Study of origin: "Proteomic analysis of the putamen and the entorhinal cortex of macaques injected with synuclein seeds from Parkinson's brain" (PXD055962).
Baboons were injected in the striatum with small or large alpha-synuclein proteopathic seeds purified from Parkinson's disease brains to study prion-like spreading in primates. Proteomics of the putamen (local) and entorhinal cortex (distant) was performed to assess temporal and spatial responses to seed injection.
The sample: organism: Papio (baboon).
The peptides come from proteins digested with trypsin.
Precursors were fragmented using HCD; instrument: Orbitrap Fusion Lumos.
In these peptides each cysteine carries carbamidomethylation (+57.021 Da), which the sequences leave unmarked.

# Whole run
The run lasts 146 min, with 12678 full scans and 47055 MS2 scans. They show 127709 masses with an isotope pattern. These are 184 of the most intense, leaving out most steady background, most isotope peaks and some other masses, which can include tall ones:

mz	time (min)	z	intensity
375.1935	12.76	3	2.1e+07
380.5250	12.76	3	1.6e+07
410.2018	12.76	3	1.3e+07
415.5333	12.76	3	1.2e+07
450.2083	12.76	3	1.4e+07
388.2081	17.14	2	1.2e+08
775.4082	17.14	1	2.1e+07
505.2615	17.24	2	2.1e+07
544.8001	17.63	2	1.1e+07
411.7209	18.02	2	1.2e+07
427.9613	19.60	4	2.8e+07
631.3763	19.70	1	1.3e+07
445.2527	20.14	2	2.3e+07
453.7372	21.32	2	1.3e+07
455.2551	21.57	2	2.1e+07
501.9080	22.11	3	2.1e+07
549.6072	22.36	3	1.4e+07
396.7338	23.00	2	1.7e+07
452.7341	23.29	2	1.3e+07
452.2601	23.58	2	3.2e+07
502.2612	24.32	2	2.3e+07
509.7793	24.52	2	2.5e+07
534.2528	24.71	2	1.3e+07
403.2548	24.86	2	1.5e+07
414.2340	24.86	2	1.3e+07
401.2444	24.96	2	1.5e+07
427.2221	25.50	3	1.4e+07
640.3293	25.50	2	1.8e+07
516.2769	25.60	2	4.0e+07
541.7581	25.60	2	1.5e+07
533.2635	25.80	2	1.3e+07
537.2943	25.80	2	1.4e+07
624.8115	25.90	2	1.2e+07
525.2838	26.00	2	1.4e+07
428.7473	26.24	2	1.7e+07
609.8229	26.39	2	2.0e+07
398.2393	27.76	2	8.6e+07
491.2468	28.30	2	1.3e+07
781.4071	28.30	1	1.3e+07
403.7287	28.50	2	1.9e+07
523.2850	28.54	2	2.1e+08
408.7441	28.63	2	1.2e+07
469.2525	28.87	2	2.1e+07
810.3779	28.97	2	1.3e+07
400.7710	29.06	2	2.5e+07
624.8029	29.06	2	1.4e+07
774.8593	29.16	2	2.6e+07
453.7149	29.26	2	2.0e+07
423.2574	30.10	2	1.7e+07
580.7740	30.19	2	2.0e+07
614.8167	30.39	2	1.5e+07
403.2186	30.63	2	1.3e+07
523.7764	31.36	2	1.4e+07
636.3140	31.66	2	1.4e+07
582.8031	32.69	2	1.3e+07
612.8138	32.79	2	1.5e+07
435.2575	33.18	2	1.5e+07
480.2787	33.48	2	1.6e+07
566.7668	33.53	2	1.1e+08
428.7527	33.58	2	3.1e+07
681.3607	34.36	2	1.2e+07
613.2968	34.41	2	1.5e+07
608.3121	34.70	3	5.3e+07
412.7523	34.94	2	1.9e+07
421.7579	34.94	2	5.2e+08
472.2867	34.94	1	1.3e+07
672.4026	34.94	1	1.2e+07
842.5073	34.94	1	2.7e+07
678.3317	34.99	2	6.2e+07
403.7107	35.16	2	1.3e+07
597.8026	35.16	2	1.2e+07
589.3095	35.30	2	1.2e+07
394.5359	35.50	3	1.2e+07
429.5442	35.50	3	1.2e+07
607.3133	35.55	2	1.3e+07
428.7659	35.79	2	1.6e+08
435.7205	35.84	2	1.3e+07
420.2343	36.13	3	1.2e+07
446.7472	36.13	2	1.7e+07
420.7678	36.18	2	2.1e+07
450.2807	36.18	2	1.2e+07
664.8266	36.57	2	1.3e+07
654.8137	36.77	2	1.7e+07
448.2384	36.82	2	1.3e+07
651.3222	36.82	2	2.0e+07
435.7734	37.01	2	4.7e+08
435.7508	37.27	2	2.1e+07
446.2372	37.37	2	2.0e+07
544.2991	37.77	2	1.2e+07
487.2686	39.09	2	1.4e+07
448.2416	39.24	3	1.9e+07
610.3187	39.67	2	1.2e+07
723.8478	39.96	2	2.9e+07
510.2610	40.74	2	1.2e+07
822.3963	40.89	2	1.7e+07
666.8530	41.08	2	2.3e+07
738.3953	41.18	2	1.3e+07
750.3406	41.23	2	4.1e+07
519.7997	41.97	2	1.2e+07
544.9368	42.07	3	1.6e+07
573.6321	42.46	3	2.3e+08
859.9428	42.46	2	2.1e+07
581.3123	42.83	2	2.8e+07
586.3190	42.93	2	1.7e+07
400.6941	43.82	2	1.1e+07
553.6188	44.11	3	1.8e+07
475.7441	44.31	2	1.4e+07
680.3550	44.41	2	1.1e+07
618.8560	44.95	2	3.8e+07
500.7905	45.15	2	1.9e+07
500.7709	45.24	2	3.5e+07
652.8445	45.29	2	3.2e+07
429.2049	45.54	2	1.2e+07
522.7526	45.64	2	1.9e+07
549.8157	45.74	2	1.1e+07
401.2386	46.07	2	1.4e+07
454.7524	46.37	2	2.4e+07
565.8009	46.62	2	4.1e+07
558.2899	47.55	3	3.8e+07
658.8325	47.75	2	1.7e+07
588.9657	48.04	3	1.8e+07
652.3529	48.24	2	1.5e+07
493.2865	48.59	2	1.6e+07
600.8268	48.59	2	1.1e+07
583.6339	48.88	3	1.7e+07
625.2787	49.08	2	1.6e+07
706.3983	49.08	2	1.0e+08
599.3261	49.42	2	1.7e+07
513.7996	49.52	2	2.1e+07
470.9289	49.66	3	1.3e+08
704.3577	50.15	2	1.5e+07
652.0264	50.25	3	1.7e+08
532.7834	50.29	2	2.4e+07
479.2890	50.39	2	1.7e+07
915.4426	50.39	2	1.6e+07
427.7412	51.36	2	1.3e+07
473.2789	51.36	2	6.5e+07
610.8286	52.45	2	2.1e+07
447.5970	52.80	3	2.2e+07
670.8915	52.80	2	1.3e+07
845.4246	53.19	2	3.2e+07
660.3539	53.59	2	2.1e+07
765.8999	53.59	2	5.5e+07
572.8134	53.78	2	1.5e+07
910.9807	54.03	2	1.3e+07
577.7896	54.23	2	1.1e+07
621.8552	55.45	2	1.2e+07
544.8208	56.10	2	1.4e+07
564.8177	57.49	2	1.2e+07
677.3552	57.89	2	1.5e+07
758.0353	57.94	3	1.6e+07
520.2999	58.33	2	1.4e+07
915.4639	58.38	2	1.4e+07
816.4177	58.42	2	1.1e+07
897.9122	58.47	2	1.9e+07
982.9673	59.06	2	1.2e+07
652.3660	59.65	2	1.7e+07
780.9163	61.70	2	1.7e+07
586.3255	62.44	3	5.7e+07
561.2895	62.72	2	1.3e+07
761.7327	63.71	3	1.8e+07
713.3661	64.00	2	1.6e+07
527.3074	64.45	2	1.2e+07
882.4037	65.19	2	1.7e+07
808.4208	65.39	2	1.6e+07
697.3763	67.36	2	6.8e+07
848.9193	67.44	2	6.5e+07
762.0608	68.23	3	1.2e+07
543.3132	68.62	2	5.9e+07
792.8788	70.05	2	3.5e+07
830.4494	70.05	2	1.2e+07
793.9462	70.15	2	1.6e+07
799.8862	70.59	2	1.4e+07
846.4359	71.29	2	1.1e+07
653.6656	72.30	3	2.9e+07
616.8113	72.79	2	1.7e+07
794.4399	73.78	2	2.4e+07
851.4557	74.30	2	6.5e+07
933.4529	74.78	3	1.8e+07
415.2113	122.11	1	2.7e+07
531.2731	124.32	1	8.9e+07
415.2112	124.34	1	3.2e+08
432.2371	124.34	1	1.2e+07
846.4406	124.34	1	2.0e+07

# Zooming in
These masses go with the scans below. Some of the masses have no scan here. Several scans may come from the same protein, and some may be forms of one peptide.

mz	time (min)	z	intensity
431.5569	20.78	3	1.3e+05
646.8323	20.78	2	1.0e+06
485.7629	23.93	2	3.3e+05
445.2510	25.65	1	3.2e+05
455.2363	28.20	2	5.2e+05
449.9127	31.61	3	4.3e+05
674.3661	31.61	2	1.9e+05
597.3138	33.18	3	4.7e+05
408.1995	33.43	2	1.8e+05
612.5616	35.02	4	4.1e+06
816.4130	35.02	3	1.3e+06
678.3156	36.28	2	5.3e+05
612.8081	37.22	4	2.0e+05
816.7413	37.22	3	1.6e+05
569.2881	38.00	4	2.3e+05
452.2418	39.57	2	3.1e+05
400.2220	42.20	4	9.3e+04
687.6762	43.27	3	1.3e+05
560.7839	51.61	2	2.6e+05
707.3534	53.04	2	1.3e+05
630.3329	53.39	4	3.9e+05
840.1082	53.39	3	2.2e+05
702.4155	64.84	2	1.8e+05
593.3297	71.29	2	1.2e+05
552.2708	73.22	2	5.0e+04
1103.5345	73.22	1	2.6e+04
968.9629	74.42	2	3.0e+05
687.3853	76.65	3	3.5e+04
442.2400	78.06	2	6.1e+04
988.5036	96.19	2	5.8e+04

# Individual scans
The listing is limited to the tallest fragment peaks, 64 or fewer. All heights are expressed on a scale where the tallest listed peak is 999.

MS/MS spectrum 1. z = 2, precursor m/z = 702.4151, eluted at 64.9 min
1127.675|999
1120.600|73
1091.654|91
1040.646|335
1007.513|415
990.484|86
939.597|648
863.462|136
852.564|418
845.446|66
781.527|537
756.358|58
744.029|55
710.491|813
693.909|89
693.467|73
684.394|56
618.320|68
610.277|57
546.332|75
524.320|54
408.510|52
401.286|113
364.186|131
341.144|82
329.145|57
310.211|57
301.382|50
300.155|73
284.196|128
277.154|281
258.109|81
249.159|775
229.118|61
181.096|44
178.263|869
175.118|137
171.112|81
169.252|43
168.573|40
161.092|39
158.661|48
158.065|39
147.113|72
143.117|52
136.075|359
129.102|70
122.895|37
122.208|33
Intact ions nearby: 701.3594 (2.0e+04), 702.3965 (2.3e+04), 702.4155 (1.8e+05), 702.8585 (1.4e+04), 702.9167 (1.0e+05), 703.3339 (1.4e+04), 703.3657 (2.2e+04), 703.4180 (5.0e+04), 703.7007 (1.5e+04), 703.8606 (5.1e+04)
Matched peaks: 175.118 y1 +R, 401.286 y3 +LL, 710.491 y6 +PLV, 781.527 y7 +A, 852.564 y8 +A, 939.597 y9 +S, 1040.646 y10 +T, 1127.675 y11 +S, 277.154 b2 +LY, 364.186 b3 +S, 693.467 y6-NH3, 249.159 a2, 310.211 int PLV, 136.075 imm. Y
Ranked matches: {"LYSTSAAPLVLLR": "very strong"}
Source protein: Ubiquinone biosynthesis monooxygenase COQ6, mitochondrial (COQ6, A0A2I3M303, Papio anubis)
Apparently also in the isolation window: VALIGSPVDLTYR/2 at m/z 702.40, with 171.112 b2, 284.196 b3, 863.462 y7, 1007.513 y9, 1120.600 y10

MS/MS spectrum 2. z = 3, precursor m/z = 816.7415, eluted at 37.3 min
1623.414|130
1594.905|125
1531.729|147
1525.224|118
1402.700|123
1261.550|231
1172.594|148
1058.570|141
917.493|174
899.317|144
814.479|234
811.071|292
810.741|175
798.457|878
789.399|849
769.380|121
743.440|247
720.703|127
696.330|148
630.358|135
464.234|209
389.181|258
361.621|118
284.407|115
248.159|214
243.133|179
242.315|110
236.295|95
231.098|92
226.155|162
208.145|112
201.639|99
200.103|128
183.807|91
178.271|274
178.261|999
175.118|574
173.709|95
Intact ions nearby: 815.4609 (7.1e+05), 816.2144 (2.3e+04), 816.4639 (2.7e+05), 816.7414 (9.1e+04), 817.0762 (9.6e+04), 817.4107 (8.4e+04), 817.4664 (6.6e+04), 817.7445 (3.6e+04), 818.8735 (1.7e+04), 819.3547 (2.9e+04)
Matched peaks: 248.159 y2 +TK, 464.234 y4 +SE, 789.399 y7 +PID, 917.493 y8 +K, 696.330 y12++, 226.155 b2 +KP, 630.358 b5 +YQL, 743.440 b6 +I, 814.479 b7 +A, 1172.594 b10 +QDN[Deamidated], 1402.700 b12 +ET, 1531.729 b13 +E, 208.145 b2-H2O, 810.741 prec-H2O+++, 811.071 prec-NH3+++, 389.181 int PYQ
Ranked matches: {"KPYQLIAQDN[Deamidated]ETEKPIDSETK": "very strong"}
Source protein: Amino acid transporter (SLC1A3, A0A2I3LY38, Papio anubis)

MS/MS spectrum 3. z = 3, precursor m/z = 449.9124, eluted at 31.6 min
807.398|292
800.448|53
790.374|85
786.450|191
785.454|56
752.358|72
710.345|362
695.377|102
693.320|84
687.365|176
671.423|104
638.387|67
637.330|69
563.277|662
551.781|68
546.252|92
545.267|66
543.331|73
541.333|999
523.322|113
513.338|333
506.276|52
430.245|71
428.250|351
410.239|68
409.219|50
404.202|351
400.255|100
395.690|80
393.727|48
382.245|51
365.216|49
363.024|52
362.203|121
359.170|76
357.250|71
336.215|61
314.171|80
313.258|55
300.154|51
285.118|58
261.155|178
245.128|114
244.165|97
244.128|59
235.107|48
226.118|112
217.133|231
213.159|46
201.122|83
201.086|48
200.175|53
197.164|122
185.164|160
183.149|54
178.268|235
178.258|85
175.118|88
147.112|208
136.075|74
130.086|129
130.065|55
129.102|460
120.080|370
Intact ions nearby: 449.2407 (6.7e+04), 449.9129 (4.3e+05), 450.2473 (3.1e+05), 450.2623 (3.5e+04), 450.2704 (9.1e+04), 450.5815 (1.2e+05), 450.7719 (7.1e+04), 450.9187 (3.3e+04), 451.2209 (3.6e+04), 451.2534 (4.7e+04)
Matched peaks: 147.112 y1 +K, 261.155 y2 +N, 362.203 y3 +T, 563.277 y5 +NS, 710.345 y6 +F, 807.398 y7 +P, 404.202 y7++, 428.250 b4, 541.333 b5 +I, 638.387 b6 +P, 785.454 b7 +F, 129.102 y1-H2O, 130.086 y1-NH3, 244.128 y2-NH3, 545.267 y5-H2O, 546.252 y5-NH3, 693.320 y6-NH3, 790.374 y7-NH3, 395.690 y7-NH3++, 551.781 y10-H2O++, 410.239 b4-H2O, 523.322 b5-H2O, 200.175 a2, 400.255 a4, 513.338 a5, 201.086 int AE, 217.133 int PF-CO, 245.128 int PF, 300.154 int VAE, 314.171 int AEI, 359.170 int PFN, 120.080 imm. F
Ranked matches: {"KVAEIPFNSTNK": "very strong"}
Source protein: Sodium/potassium-transporting ATPase subunit alpha (ATP1A3, A0A2I3LDI5, Papio anubis)
Apparently also in the isolation window: IDKIWPK/2 at m/z 450.27, with 244.165 y2, 430.245 y3, 543.331 y4, 671.423 y5, 786.450 y6

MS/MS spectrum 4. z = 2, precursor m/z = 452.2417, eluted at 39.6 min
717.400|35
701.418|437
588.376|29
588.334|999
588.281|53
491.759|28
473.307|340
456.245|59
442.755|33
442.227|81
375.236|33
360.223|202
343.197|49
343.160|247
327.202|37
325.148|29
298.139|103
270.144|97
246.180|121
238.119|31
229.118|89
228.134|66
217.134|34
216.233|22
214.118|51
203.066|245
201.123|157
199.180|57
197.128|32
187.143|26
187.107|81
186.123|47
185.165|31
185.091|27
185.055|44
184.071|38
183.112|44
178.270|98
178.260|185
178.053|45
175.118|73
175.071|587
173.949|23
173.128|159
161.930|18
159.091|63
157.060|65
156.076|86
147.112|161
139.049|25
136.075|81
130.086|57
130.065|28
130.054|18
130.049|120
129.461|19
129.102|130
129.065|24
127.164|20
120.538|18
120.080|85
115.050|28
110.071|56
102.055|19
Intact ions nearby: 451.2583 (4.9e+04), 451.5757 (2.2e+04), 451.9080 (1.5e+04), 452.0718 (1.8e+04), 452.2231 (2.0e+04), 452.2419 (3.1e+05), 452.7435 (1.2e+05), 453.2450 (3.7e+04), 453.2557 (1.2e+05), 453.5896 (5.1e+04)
Matched peaks: 147.112 y1 +K, 246.180 y2 +V, 360.223 y3 +N, 473.307 y4 +I, 588.334 y5 +D, 701.418 y6 +L, 203.066 b2 +DS, 129.102 y1-H2O, 130.086 y1-NH3, 343.197 y3-NH3, 185.055 b2-H2O, 298.139 b3-H2O, 175.071 a2, 173.128 int SL-CO, 183.112 int SL-H2O, 186.123 int NV-CO, 201.123 int SL, 214.118 int NV, 228.134 int IN, 229.118 int LD, 327.202 int INV, 343.160 int DIN, 442.227 int DINV, 456.245 int LDIN
Ranked matches: {"DSLDINVK": "very strong"}
Source protein: SH3 domain containing GRB2 like 3, endophilin A3 (SH3GL3, A0A2I3N7A0, Papio anubis)

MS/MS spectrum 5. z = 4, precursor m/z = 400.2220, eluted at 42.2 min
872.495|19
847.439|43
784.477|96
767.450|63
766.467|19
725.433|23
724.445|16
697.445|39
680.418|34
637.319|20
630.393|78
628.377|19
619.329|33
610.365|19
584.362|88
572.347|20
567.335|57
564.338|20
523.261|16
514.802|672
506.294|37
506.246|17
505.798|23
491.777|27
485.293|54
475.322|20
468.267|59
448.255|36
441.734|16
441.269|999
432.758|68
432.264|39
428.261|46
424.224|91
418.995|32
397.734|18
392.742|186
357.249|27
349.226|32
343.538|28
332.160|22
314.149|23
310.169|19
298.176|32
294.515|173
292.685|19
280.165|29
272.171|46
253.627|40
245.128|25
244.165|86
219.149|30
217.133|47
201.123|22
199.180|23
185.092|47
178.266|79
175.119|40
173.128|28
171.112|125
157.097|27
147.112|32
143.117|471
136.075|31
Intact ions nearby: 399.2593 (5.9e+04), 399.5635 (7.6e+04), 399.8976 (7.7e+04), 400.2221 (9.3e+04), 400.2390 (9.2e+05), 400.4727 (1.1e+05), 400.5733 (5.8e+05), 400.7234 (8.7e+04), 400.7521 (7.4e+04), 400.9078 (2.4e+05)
Matched peaks: 147.112 y1 +K, 475.322 y4 +SLK, 506.246 b4, 253.627 b4++, 619.329 b5 +L, 310.169 b5++, 847.439 b7 +LD, 424.224 b7++
Ranked matches: {"HRPDLLDFESLKK": "strong"}
Source protein: Spectrin beta chain (SPTBN2, A0A096MRI4, Papio anubis)

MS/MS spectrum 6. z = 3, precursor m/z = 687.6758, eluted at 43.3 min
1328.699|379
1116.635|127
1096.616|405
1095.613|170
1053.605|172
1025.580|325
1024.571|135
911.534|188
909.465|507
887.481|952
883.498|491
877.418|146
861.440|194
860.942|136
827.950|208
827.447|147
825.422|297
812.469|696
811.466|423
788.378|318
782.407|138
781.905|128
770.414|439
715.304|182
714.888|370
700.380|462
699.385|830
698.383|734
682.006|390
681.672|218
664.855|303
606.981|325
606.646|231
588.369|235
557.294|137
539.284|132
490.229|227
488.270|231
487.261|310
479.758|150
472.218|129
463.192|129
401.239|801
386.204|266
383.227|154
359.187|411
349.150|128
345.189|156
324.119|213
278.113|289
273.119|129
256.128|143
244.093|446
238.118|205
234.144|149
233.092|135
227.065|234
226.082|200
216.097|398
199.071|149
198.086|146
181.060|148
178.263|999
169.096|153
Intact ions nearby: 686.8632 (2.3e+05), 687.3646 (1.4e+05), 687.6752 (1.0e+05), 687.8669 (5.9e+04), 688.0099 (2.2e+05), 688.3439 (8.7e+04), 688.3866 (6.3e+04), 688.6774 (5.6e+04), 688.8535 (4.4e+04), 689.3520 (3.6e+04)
Matched peaks: 234.144 y2 +SK, 588.369 y5 +LQL, 887.481 y8 +PSD, 1328.699 y12, 664.855 y12++, 700.380 y13++ +A, 781.905 y14++ +Y, 825.422 y15++ +S, 860.942 y16++ +A, 909.465 y17++ +P, 606.646 y17+++, 244.093 b2 +QD, 226.082 b2-H2O, 227.065 b2-NH3, 324.119 b3-NH3, 715.304 b7-H2O, 216.097 a2, 681.672 prec-H2O+++, 682.006 prec-NH3+++, 238.118 int PAS-H2O, 256.128 int PAS, 490.229 int PASYA, 539.284 int PDTKP, 606.981 y17+++ iso1, 782.407 y14++ iso1, 861.440 y16++ iso1
Ranked matches: {"QDPASYAPDTKPSDLQLSK": "very strong"}
Source protein: Modulator of VRAC current 1 (MLC1, A0A2I3LZ86, Papio anubis)

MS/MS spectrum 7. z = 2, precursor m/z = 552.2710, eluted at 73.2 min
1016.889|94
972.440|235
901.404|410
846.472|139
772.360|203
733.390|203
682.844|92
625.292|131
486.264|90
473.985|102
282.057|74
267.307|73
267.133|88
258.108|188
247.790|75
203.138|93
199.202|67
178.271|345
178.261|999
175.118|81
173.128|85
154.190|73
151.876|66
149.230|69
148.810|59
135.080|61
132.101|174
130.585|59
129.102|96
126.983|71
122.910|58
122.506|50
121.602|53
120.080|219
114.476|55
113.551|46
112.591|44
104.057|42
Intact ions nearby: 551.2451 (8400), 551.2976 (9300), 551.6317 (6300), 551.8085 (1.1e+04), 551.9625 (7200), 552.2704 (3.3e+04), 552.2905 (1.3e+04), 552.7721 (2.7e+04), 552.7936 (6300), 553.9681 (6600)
Matched peaks: 132.101 y1 +L, 203.138 y2 +A, 625.292 b5, 772.360 b6 +F, 901.404 b7 +E, 972.440 b8 +A, 120.080 imm. F
Ranked matches: {"[Gln->pyro-Glu]-QRIDEFEAL": "very strong"}
Source protein: Ezrin (EZR, A0A096NRZ8, Papio anubis)

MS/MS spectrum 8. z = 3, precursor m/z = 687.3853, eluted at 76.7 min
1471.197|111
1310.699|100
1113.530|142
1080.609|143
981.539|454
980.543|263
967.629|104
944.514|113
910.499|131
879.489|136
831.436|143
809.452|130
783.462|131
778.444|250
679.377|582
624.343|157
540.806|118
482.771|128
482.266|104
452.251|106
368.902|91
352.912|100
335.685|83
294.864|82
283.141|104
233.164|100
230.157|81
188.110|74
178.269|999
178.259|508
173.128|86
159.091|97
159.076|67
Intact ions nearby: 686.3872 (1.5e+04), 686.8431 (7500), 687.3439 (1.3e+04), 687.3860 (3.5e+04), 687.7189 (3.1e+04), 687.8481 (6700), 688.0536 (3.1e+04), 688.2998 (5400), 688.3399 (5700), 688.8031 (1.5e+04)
Matched peaks: 452.251 y4, 679.377 y7 +GVA, 778.444 y8 +V, 879.489 y9 +T, 980.543 y10 +T, 809.452 b7, 910.499 b8 +T, 981.539 b9 +A, 1080.609 b10 +V, 540.806 b10++, 482.266 b9-H2O++
Ranked matches: {"K[Methyl]GFSYLVTAVTTVGVAYAAK": "very weak"}
Source protein: Ubiquinol-cytochrome c reductase, Rieske iron-sulfur polypeptide 1 (UQCRFS1, A0A0A0MXF2, Papio anubis), if the peptide is right

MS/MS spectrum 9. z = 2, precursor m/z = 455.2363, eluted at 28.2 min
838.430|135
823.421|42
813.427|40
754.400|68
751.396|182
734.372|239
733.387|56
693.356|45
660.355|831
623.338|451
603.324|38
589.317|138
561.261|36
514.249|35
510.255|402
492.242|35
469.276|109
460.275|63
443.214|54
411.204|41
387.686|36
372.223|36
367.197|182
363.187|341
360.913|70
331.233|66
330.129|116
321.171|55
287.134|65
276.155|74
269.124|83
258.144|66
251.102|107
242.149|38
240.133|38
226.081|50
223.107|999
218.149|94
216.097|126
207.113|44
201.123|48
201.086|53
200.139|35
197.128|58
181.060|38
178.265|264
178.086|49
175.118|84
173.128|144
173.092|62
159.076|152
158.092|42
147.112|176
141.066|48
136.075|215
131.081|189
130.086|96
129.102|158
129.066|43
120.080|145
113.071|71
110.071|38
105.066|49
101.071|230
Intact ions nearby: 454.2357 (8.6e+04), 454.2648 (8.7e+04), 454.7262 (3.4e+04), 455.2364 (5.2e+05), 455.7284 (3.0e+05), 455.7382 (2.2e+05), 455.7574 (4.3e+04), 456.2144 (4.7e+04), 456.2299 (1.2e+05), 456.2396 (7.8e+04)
Matched peaks: 147.112 y1 +K, 276.155 y2 +E, 363.187 y3 +S, 510.255 y4 +F, 623.338 y5 +L, 751.396 y6 +Q, 838.430 y7 +S, 159.076 b2 +AS, 287.134 b3 +Q, 129.102 y1-H2O, 130.086 y1-NH3, 258.144 y2-H2O, 492.242 y4-H2O, 733.387 y6-H2O, 734.372 y6-NH3, 367.197 y6-H2O++, 411.204 y7-NH3++, 141.066 b2-H2O, 269.124 b3-H2O, 131.081 a2, 101.071 imm. Q, 120.080 imm. F
Ranked matches: {"ASQLFSEK": "very strong"}
Source protein: SH3 domain containing GRB2 like 3, endophilin A3 (SH3GL3, A0A2I3N7A0, Papio anubis)
Apparently also in the isolation window: SYAEELAK/2 at m/z 455.73, with 218.149 y2, 251.102 b2, 331.233 y3, 460.275 y4, 589.317 y5, 660.355 y6, 823.421 y7

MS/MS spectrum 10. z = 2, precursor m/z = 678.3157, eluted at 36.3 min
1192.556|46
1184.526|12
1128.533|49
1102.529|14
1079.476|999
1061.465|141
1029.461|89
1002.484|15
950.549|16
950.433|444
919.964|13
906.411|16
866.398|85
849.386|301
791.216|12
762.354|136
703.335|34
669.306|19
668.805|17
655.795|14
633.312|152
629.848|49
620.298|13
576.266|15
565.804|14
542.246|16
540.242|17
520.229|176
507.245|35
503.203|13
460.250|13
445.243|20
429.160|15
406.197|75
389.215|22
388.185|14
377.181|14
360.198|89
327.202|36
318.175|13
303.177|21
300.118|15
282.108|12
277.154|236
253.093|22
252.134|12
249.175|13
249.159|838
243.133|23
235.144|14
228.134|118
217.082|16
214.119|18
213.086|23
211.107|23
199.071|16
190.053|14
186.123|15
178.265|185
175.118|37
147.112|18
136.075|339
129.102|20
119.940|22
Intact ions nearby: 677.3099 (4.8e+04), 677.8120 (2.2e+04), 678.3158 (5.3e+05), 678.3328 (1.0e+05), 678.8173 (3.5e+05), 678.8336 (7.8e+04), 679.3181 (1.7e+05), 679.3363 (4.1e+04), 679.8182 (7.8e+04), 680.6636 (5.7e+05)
Matched peaks: 175.118 y1 +R, 303.177 y3 +GA, 360.198 y4 +G, 520.229 y5 +C, 633.312 y6 +L, 762.354 y7 +E, 849.386 y8 +S, 950.433 y9 +T, 1079.476 y10 +E, 540.242 y10++, 1192.556 y11 +I, 277.154 b2 +YI, 406.197 b3 +E, 507.245 b4 +T, 503.203 y5-NH3, 1061.465 y10-H2O, 388.185 b3-H2O, 576.266 b5-H2O, 249.159 a2, 669.306 prec-H2O++, 199.071 int SE-H2O, 217.082 int SE, 243.133 int IE, 136.075 imm. Y
Ranked matches: {"YIETSELCGGAR": "very strong"}
Source protein: Dynamin-1-like protein (DNM1L, A0A096NYR0, Papio anubis)

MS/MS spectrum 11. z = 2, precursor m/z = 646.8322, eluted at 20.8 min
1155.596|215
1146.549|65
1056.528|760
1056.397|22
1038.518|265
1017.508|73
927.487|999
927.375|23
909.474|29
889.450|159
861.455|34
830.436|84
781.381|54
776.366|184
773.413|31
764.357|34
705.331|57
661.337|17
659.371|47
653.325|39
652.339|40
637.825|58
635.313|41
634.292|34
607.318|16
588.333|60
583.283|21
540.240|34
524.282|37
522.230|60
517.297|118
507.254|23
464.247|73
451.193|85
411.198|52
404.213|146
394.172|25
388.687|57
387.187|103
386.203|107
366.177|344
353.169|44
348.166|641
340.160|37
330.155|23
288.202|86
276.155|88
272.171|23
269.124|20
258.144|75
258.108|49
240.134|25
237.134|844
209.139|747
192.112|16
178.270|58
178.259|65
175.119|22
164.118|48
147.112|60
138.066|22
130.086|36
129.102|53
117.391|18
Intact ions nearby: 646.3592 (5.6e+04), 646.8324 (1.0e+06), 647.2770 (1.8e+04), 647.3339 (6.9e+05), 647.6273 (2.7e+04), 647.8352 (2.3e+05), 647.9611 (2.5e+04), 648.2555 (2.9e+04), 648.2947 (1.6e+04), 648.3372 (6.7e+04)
Matched peaks: 147.112 y1 +K, 276.155 y2 +E, 404.213 y3 +Q, 517.297 y4 +I, 588.333 y5 +A, 659.371 y6 +A, 773.413 y7 +N, 830.436 y8 +G, 927.487 y9 +P, 464.247 y9++, 1056.528 y10 +E, 1155.596 y11 +V, 237.134 b2 +HV, 366.177 b3 +E, 634.292 b6 +PGN, 705.331 b7 +A, 353.169 b7++, 776.366 b8 +A, 388.687 b8++, 889.450 b9 +I, 1017.508 b10 +Q, 1146.549 b11 +E, 129.102 y1-H2O, 130.086 y1-NH3, 258.144 y2-H2O, 386.203 y3-H2O, 387.187 y3-NH3, 909.474 y9-H2O, 1038.518 y10-H2O, 348.166 b3-H2O, 209.139 a2, 861.455 a9, 637.825 prec-H2O++, 258.108 int QE, 269.124 int PGN, 340.160 int PGNA, 411.198 int PGNAA, 524.282 int PGNAAI
Ranked matches: {"HVEPGNAAIQEK": "very strong"}
Source protein: Hydroxyacylglutathione hydrolase, mitochondrial (HAGH, A0A096NKY1, Papio anubis)

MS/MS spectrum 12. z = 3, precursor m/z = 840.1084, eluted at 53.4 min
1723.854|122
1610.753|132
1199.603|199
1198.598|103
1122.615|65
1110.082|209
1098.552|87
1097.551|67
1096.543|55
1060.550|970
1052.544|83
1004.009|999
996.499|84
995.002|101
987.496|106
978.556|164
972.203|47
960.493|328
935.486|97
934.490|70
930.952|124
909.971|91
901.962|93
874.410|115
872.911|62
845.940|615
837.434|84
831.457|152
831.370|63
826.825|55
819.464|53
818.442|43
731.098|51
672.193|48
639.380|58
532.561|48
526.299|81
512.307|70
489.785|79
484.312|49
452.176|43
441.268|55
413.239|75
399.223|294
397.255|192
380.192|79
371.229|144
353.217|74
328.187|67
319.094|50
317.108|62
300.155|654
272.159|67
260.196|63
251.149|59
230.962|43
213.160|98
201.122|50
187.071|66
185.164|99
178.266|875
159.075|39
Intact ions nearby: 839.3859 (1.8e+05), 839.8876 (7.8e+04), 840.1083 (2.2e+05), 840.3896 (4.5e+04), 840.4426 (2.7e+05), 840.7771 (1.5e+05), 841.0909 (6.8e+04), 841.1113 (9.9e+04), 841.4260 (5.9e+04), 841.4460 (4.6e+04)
Matched peaks: 260.196 y2 +LK, 397.255 y3 +H, 526.299 y4 +E, 639.380 y5 +L, 978.556 y8 +PLE, 489.785 y8++, 1122.615 y10 +GS, 845.940 y15++, 909.971 y16++ +Q, 960.493 y17++ +T, 1004.009 y18++ +S, 1060.550 y19++ +L, 1110.082 y20++ +V, 187.071 b2 +AD, 300.155 b3 +L, 399.223 b4 +V, 512.307 b5 +L, 837.434 y15-NH3++, 995.002 y18-H2O++, 159.075 a2, 272.159 a3, 371.229 a4, 484.312 a5, 185.164 int LV-CO, 201.122 int LS, 213.160 int LV, 251.149 int HL, 328.187 int DLV, 380.192 int LEH, 441.268 int DLVL
Ranked matches: {"ADLVLSTQPGREEGSPLELEHLK": "very strong"}
Source protein: Amino acid transporter heavy chain SLC3A2 (SLC3A2, A0A2I3N0V4, Papio anubis)

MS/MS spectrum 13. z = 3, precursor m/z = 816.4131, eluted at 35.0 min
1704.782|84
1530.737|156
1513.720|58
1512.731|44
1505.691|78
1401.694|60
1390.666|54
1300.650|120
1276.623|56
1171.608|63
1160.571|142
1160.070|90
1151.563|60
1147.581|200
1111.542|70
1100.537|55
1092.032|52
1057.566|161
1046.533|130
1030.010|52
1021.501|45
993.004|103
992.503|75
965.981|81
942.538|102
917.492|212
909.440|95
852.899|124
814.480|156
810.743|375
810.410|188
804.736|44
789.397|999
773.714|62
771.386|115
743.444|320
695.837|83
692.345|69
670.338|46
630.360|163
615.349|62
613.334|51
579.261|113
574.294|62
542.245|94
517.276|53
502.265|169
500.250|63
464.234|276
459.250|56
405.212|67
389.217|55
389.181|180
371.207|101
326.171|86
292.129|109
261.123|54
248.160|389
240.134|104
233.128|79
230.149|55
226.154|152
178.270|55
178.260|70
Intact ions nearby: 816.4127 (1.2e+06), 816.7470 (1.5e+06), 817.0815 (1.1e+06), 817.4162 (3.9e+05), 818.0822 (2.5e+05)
Against scan 2, the neutral mass is about 0.99 Da lighter. Shared peaks include that scan's b2, b5, b6, b7, y2, y4, y7 and y8. Moved by the same mass, divided by the ion's charge: that scan's b10 to 1171.608, b12 to 1401.694, b13 to 1530.737, y12++ to 695.837.
Matched peaks: 248.160 y2 +TK, 464.234 y4 +SE, 579.261 y5 +D, 692.345 y6 +I, 789.397 y7 +P, 917.492 y8 +K, 459.250 y8++, 1046.533 y9 +E, 1147.581 y10 +T, 574.294 y10++, 1276.623 y11 +E, 1390.666 y12 +N, 695.837 y12++, 1505.691 y13 +D, 1704.782 y15 +AQ, 852.899 y15++, 909.440 y16++ +I, 965.981 y17++ +L, 1030.010 y18++ +Q, 1111.542 y19++ +Y, 1160.070 y20++ +P, 773.714 y20+++, 226.154 b2 +KP, 389.217 b3 +Y, 517.276 b4 +Q, 630.360 b5 +L, 743.444 b6 +I, 814.480 b7 +A, 942.538 b8 +Q, 1057.566 b9 +D, 1171.608 b10 +N, 1300.650 b11 +E, 1401.694 b12 +T, 1530.737 b13 +E, 992.503 b17++, 1100.537 b19++ +SE, 230.149 y2-H2O, 771.386 y7-H2O, 1021.501 y18-NH3++, 1151.563 y20-NH3++, 371.207 b3-H2O, 500.250 b4-NH3, 613.334 b5-NH3, 1512.731 b13-H2O, 1513.720 b13-NH3, 1092.032 b19-NH3++, 810.410 prec-H2O+++, 810.743 prec-NH3+++, 233.128 int PY-CO, 261.123 int PY, 292.129 int YQ, 326.171 int PID, 389.181 int PYQ, 405.212 int YQL, 502.265 int PYQL, 542.245 int PIDSE, 615.349 int PYQLI, 993.004 b17++ iso1, 1160.571 y20++ iso1
Ranked matches: {"KPYQLIAQDNETEKPIDSETK": "very strong"}
Source protein: Amino acid transporter (SLC1A3, A0A2I3LY38, Papio anubis)

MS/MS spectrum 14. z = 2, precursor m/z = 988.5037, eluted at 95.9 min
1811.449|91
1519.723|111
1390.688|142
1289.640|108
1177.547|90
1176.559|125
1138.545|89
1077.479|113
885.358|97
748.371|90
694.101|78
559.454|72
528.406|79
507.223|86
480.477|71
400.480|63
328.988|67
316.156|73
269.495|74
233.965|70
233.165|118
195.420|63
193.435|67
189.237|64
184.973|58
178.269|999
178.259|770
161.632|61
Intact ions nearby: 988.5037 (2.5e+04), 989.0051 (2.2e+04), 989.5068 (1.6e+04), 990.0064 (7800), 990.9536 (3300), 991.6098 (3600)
Matched peaks: 507.223 y4, 748.371 y6 +IQ, 1077.479 y9 +EEA, 1176.559 y10 +V, 1289.640 y11 +L, 1390.688 y12 +T, 1519.723 y13 +E, 233.165 a2
Ranked matches: {"IFPVETLVEEAIQCAEK": "strong"}
Source protein: Enoyl-CoA hydratase, mitochondrial (ECHS1, A0A096NSZ6, Papio anubis)

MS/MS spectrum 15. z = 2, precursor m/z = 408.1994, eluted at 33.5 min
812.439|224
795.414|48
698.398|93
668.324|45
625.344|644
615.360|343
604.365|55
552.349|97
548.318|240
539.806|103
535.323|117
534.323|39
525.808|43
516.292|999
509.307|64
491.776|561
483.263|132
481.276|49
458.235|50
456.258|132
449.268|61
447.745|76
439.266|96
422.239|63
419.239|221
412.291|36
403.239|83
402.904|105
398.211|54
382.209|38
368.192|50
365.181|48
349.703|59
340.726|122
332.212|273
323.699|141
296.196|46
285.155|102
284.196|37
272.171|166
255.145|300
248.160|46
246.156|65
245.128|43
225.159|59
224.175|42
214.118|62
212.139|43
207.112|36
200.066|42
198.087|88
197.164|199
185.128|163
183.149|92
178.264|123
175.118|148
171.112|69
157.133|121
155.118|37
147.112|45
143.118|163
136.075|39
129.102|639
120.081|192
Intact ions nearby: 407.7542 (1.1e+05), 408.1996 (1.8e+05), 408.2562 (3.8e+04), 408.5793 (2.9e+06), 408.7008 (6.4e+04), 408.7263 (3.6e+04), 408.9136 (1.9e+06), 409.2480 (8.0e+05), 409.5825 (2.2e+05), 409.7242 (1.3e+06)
Matched peaks: 147.112 y1 +K, 248.160 y2 +T, 668.324 y6, 129.102 y1-H2O, 207.112 a2, 120.081 imm. F
Ranked matches: {"FSFEGTK": "strong"}
Source protein: Solute carrier family 7 member 5 (SLC7A5, A0A096N2R0, Papio anubis)

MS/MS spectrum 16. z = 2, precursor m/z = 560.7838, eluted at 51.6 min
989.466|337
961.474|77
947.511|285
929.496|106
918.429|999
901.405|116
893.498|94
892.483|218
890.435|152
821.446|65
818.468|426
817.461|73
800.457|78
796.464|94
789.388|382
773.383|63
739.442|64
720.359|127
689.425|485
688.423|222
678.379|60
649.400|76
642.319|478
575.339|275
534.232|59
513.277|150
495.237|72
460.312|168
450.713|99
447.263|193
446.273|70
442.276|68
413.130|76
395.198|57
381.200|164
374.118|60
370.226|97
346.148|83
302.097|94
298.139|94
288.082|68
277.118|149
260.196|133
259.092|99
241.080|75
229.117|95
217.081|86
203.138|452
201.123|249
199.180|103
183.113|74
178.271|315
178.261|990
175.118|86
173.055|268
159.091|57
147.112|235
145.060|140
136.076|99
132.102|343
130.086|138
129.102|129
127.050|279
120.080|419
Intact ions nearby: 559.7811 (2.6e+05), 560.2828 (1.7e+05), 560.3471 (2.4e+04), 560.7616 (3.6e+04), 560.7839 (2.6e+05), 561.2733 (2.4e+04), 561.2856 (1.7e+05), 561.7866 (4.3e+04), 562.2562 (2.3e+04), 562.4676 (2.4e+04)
Compared with scan 7, the neutral mass is about 17.03 Da heavier. Shared peaks include scan 7's y1 and y2. Moved by the same mass: scan 7's b5 to 642.319, b6 to 789.388, b7 to 918.429, b8 to 989.466.
Matched peaks: 132.102 y1 +L, 203.138 y2 +A, 513.277 b4, 642.319 b5 +E, 789.388 b6 +F, 395.198 b6++, 918.429 b7 +E, 989.466 b8 +A, 495.237 b8++, 901.405 b7-NH3, 450.713 b7-H2O++, 890.435 a7, 961.474 a8, 120.080 imm. F
Ranked matches: {"QRIDEFEAL": "very strong"}
Source protein: Ezrin (EZR, A0A096NRZ8, Papio anubis)
Apparently also in the isolation window: GDEELDSLIK/2 at m/z 559.78, with 147.112 y1, 173.055 b2, 260.196 y2, 302.097 b3, 460.312 y4, 575.339 y5, 688.423 y6, 817.461 y7

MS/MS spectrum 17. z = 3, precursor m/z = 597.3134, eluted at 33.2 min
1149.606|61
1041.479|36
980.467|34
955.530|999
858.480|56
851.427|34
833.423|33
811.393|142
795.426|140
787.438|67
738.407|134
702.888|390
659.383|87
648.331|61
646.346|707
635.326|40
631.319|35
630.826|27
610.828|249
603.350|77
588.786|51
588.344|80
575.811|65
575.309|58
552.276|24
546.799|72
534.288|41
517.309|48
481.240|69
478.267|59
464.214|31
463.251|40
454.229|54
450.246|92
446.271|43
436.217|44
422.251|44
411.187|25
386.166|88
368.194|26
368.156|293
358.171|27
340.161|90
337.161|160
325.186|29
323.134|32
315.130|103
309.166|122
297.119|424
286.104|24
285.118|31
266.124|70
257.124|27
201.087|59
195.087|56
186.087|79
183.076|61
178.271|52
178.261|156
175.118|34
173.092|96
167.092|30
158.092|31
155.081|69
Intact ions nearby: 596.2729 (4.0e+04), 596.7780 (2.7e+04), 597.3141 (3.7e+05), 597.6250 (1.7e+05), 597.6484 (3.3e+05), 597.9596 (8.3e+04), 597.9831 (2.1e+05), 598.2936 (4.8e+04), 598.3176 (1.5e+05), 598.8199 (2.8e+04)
Matched peaks: 175.118 y1 +R, 446.271 y4 +ISA, 517.309 y5 +A, 588.344 y6 +A, 659.383 y7 +A, 787.438 y8 +Q, 858.480 y9 +A, 955.530 y10 +P, 478.267 y10++, 546.799 y11++ +H, 1149.606 y12 +G, 575.309 y12++, 610.828 y13++ +A, 646.346 y14++ +A, 702.888 y15++ +L, 738.407 y16++ +A, 795.426 y17++ +N, 201.087 b2 +EA, 315.130 b3 +N, 386.166 b4 +A, 158.092 y1-NH3, 183.076 b2-H2O, 297.119 b3-H2O, 368.156 b4-H2O, 481.240 b5-H2O, 552.276 b6-H2O, 173.092 a2, 358.171 a4, 167.092 int GH-CO, 186.087 int AN, 195.087 int GH, 257.124 int ANA, 266.124 int AGH, 337.161 int AAGH, 368.194 int PAQA, 575.811 y12++ iso1
Ranked matches: {"EANALAAGHPAQAAAISAR": "very strong"}
Source protein: Spectrin beta chain (SPTBN2, A0A096MRI4, Papio anubis)
Apparently also in the isolation window: KFVEVM[Oxidation]TEYNATQSK/3 at m/z 597.62, with 463.251 y4, 534.288 y5, 603.350 b5, 648.331 y6, 811.393 y7, 851.427 b7, 980.467 b8, 1041.479 y9

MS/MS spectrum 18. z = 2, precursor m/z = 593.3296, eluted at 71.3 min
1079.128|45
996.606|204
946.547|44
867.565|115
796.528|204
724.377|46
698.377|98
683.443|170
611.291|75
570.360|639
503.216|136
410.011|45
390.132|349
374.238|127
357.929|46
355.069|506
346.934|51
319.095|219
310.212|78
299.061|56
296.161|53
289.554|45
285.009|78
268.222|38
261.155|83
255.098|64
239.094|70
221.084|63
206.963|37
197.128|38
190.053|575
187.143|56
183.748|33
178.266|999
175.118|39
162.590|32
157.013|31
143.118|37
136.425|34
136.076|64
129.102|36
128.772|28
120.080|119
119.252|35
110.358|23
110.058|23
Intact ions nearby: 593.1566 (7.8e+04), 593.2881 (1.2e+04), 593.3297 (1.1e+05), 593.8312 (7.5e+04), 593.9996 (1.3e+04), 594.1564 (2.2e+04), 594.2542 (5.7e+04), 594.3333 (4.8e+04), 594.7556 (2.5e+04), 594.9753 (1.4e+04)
Matched peaks: 261.155 y2 +NK, 374.238 y3 +I, 570.360 y5 +PV, 683.443 y6 +I, 796.528 y7 +L, 867.565 y8 +A, 996.606 y9 +E, 190.053 b1 +[Acetyl]-M[Oxidation], 319.095 b2 +E, 390.132 b3 +A, 503.216 b4 +L, 129.102 y1-H2O, 255.098 b2-CH4SO, 197.128 int PV, 310.212 int IPV
Ranked matches: {"[Acetyl]-M[Oxidation]EALIPVINK": "very strong"}
Source protein: Dynamin-1-like protein (DNM1L, A0A096NYR0, Papio anubis)

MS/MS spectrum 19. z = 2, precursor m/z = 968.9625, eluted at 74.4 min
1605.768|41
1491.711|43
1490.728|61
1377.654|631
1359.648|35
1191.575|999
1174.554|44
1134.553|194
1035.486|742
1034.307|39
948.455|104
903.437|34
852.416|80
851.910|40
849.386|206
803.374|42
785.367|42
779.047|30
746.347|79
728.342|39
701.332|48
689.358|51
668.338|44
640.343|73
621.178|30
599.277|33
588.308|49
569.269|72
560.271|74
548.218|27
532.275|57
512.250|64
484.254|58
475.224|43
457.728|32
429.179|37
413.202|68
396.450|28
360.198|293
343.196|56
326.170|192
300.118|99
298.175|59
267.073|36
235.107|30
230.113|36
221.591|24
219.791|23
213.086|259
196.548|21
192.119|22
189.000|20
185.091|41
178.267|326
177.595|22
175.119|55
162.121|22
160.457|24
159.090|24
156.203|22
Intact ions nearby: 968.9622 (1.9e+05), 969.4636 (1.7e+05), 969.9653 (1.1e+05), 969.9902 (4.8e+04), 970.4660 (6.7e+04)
Matched peaks: 175.119 y1 +R, 360.198 y3 +GQ, 475.224 y4 +D, 588.308 y5 +I, 689.358 y6 +T, 849.386 y7 +C, 948.455 y8 +V, 1035.486 y9 +S, 1134.553 y10 +V, 1191.575 y11 +G, 1377.654 y12 +W, 1490.728 y13 +L, 1605.768 y14 +D, 851.910 y15++ +P, 235.107 b2 +FS, 560.271 b5 +PDL, 746.347 b6 +W, 803.374 b7 +G, 1174.554 y11-NH3, 1359.648 y12-H2O, 429.179 b4-H2O, 728.342 b6-H2O, 785.367 b7-H2O, 532.275 a5, 185.091 int SP, 213.086 int PD, 300.118 int SPD, 326.170 int PDL, 343.196 int GVSV, 413.202 int SPDL, 512.250 int PDLW, 569.269 int PDLWG, 668.338 int PDLWGV, 159.090 imm. W, 852.416 y15++ iso1
Ranked matches: {"FSPDLWGVSVCTIDGQR": "very strong"}
Source protein: glutaminase (GLS, A0A096NG62, Papio anubis)

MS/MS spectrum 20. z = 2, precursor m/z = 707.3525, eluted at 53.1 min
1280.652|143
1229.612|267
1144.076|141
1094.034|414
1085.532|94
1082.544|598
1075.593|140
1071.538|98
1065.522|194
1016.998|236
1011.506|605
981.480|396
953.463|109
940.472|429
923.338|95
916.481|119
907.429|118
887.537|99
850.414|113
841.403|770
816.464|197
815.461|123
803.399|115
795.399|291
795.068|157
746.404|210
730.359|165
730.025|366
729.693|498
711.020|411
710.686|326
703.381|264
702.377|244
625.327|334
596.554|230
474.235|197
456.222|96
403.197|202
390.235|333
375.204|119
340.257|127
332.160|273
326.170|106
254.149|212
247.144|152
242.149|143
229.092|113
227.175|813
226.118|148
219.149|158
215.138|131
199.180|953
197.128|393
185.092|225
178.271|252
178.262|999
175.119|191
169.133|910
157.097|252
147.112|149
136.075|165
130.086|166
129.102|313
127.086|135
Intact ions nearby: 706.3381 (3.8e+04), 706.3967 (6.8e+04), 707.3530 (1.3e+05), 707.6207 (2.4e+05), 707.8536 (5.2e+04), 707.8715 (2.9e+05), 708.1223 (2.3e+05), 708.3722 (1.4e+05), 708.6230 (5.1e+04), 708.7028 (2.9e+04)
Matched peaks: 175.119 y1 +R, 625.327 y5, 841.403 y7 +TD, 940.472 y8 +V, 1011.506 y9 +A, 1082.544 y10 +A, 1229.612 y11 +F, 185.092 b2 +SP, 332.160 b3 +F, 403.197 b4 +A, 474.235 b5 +A, 1065.522 y10-NH3, 456.222 b5-H2O, 157.097 a2, 375.204 a4, 242.149 int AAV, 136.075 imm. Y
Ranked matches: {"SPFAAVTDYSVTR": "very strong"}
Source protein: Connector enhancer of kinase suppressor of Ras 2 (CNKSR2, A0A8I5NFI4, Papio anubis)

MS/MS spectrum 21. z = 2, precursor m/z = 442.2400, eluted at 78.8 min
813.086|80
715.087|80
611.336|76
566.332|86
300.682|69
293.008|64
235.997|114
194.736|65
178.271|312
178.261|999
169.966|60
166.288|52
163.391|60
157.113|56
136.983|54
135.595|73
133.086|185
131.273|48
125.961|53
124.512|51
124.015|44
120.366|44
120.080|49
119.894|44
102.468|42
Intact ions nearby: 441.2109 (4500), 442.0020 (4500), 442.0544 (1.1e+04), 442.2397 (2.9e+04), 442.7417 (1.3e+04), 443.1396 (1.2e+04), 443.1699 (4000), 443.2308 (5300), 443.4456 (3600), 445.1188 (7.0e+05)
Matched peaks: 611.336 y5
Ranked matches: {"GSKEGLHR": "weak"}
Source protein: a variant or close relative of Amino acid transporter (SLC1A3, A0A2I3LY38, Papio anubis), if the peptide is right

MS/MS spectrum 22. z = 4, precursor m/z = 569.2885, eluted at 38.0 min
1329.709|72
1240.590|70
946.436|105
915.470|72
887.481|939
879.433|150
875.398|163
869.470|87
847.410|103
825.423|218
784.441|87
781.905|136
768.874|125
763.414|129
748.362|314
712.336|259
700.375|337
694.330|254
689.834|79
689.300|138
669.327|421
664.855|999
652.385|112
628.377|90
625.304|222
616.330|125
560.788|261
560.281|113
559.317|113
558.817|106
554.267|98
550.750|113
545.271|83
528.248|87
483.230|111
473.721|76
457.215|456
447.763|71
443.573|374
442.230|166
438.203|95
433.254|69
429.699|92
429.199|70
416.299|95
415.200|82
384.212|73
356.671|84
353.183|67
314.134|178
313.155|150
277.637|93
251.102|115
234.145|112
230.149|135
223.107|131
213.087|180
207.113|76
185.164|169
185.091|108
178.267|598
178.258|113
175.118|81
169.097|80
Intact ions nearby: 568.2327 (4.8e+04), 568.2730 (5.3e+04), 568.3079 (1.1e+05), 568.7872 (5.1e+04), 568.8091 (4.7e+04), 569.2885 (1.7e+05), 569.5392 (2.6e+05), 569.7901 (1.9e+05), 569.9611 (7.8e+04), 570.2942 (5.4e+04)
Relative to scan 6, this peptide measures about 213.12 Da heavier. The peaks in common include scan 6's y2, y8, y12++, y13++, y14++ and y15++. Shifted by that mass: that scan's b2 to 457.215 (b4 here).
Matched peaks: 234.145 y2 +SK, 887.481 y8, 558.817 y10++ +TK, 616.330 y11++ +D, 664.855 y12++ +P, 443.573 y12+++, 700.375 y13++ +A, 781.905 y14++ +Y, 825.423 y15++ +S, 457.215 b4, 554.267 b5 +P, 277.637 b5++, 625.304 b6 +A, 313.155 b6++, 712.336 b7 +S, 356.671 b7++, 875.398 b8 +Y, 438.203 b8++, 946.436 b9 +A, 473.721 b9++, 694.330 b13++, 869.470 y8-H2O, 429.199 b8-H2O++, 847.410 a8, 169.097 int PA, 185.091 int PS, 213.087 int DP, 223.107 int SY-CO, 230.149 int TK, 251.102 int SY, 314.134 int PDT, 442.230 int PDTK, 559.317 y10++ iso1
Ranked matches: {"GRQDPASYAPDTKPSDLQLSK": "very strong"}
Source protein: Modulator of VRAC current 1 (MLC1, A0A2I3LZ86, Papio anubis)

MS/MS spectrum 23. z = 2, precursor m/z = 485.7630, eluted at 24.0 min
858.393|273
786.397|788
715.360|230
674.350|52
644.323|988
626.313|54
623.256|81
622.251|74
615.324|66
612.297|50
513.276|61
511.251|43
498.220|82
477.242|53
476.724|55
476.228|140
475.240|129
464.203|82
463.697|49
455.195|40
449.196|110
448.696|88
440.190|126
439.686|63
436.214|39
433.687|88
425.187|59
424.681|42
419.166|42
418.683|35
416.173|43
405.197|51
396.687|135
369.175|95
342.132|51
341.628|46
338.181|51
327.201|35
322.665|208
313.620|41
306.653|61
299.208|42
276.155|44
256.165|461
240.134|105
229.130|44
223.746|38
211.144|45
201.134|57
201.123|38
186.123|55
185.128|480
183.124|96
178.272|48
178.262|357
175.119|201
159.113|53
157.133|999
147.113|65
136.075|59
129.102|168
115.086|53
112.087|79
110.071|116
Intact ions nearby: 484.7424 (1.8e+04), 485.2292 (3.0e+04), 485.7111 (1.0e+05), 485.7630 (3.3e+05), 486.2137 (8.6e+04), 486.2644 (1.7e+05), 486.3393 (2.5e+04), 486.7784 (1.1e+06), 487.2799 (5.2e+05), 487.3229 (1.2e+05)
Matched peaks: 147.113 y1 +K, 276.155 y2 +E, 405.197 y3 +E, 644.323 y6 +PAA, 322.665 y6++, 715.360 y7 +A, 786.397 y8 +A, 185.128 b2 +AL, 256.165 b3 +A, 327.201 b4 +A, 129.102 y1-H2O, 626.313 y6-H2O, 157.133 a2, 299.208 a4, 240.134 int AAP, 369.175 int PAAE, 498.220 int PAAEE
Ranked matches: {"ALAAPAAEEK": "very strong"}
Source protein: Solute carrier family 7 member 5 (SLC7A5, A0A096N2R0, Papio anubis)

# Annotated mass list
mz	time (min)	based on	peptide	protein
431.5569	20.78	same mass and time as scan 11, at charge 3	HVEPGNAAIQEK	HAGH
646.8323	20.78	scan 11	HVEPGNAAIQEK	HAGH
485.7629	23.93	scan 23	ALAAPAAEEK	SLC7A5
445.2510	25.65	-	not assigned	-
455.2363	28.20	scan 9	ASQLFSEK	SH3GL3
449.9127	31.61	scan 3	KVAEIPFNSTNK	ATP1A3
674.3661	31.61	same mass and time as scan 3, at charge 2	KVAEIPFNSTNK	ATP1A3
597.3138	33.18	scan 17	EANALAAGHPAQAAAISAR	SPTBN2
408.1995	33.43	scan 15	FSFEGTK	SLC7A5
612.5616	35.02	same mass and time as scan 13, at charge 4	KPYQLIAQDNETEKPIDSETK	SLC1A3
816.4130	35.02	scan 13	KPYQLIAQDNETEKPIDSETK	SLC1A3
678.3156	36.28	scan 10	YIETSELCGGAR	DNM1L
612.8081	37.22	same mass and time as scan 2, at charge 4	KPYQLIAQDN[Deamidated]ETEKPIDSETK	SLC1A3
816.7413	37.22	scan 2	KPYQLIAQDN[Deamidated]ETEKPIDSETK	SLC1A3
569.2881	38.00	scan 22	GRQDPASYAPDTKPSDLQLSK	MLC1
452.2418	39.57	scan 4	DSLDINVK	SH3GL3
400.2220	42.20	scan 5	HRPDLLDFESLKK	SPTBN2
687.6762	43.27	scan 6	QDPASYAPDTKPSDLQLSK	MLC1
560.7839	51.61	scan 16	QRIDEFEAL	EZR
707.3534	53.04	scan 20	SPFAAVTDYSVTR	CNKSR2
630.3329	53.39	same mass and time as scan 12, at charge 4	ADLVLSTQPGREEGSPLELEHLK	SLC3A2
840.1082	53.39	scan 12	ADLVLSTQPGREEGSPLELEHLK	SLC3A2
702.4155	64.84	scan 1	LYSTSAAPLVLLR	COQ6
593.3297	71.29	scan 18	[Acetyl]-M[Oxidation]EALIPVINK	DNM1L
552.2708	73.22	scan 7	[Gln->pyro-Glu]-QRIDEFEAL	EZR
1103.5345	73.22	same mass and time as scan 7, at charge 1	[Gln->pyro-Glu]-QRIDEFEAL	EZR
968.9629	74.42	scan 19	FSPDLWGVSVCTIDGQR	GLS
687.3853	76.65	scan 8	K[Methyl]GFSYLVTAVTTVGVAYAAK (only a guess)	UQCRFS1, if the peptide is right
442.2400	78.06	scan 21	GSKEGLHR (uncertain)	a variant or close relative of SLC1A3, if the peptide is right
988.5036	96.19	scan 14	IFPVETLVEEAIQCAEK	ECHS1

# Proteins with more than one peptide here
- Scans 4 and 9: 2 peptides of SH3 domain containing GRB2 like 3, endophilin A3 (SH3GL3, A0A2I3N7A0, Papio anubis). These scans cover residues 13-20 and 129-136 of its 347 residues.
- Scans 5 and 17: 2 peptides of Spectrin beta chain (SPTBN2, A0A096MRI4, Papio anubis). These scans cover residues 218-230 and 1021-1039 of its 2390 residues.
- Scans 6 and 22: 2 peptides of Modulator of VRAC current 1 (MLC1, A0A2I3LZ86, Papio anubis). These scans cover residues 21-41 of its 352 residues.
- Scans 10 and 18: 2 peptides of Dynamin-1-like protein (DNM1L, A0A096NYR0, Papio anubis). These scans cover residues 1-10 and 367-378 of its 749 residues.
- Scans 15 and 23: 2 peptides of Solute carrier family 7 member 5 (SLC7A5, A0A096N2R0, Papio anubis). These scans cover residues 10-19 and 231-237 of its 507 residues.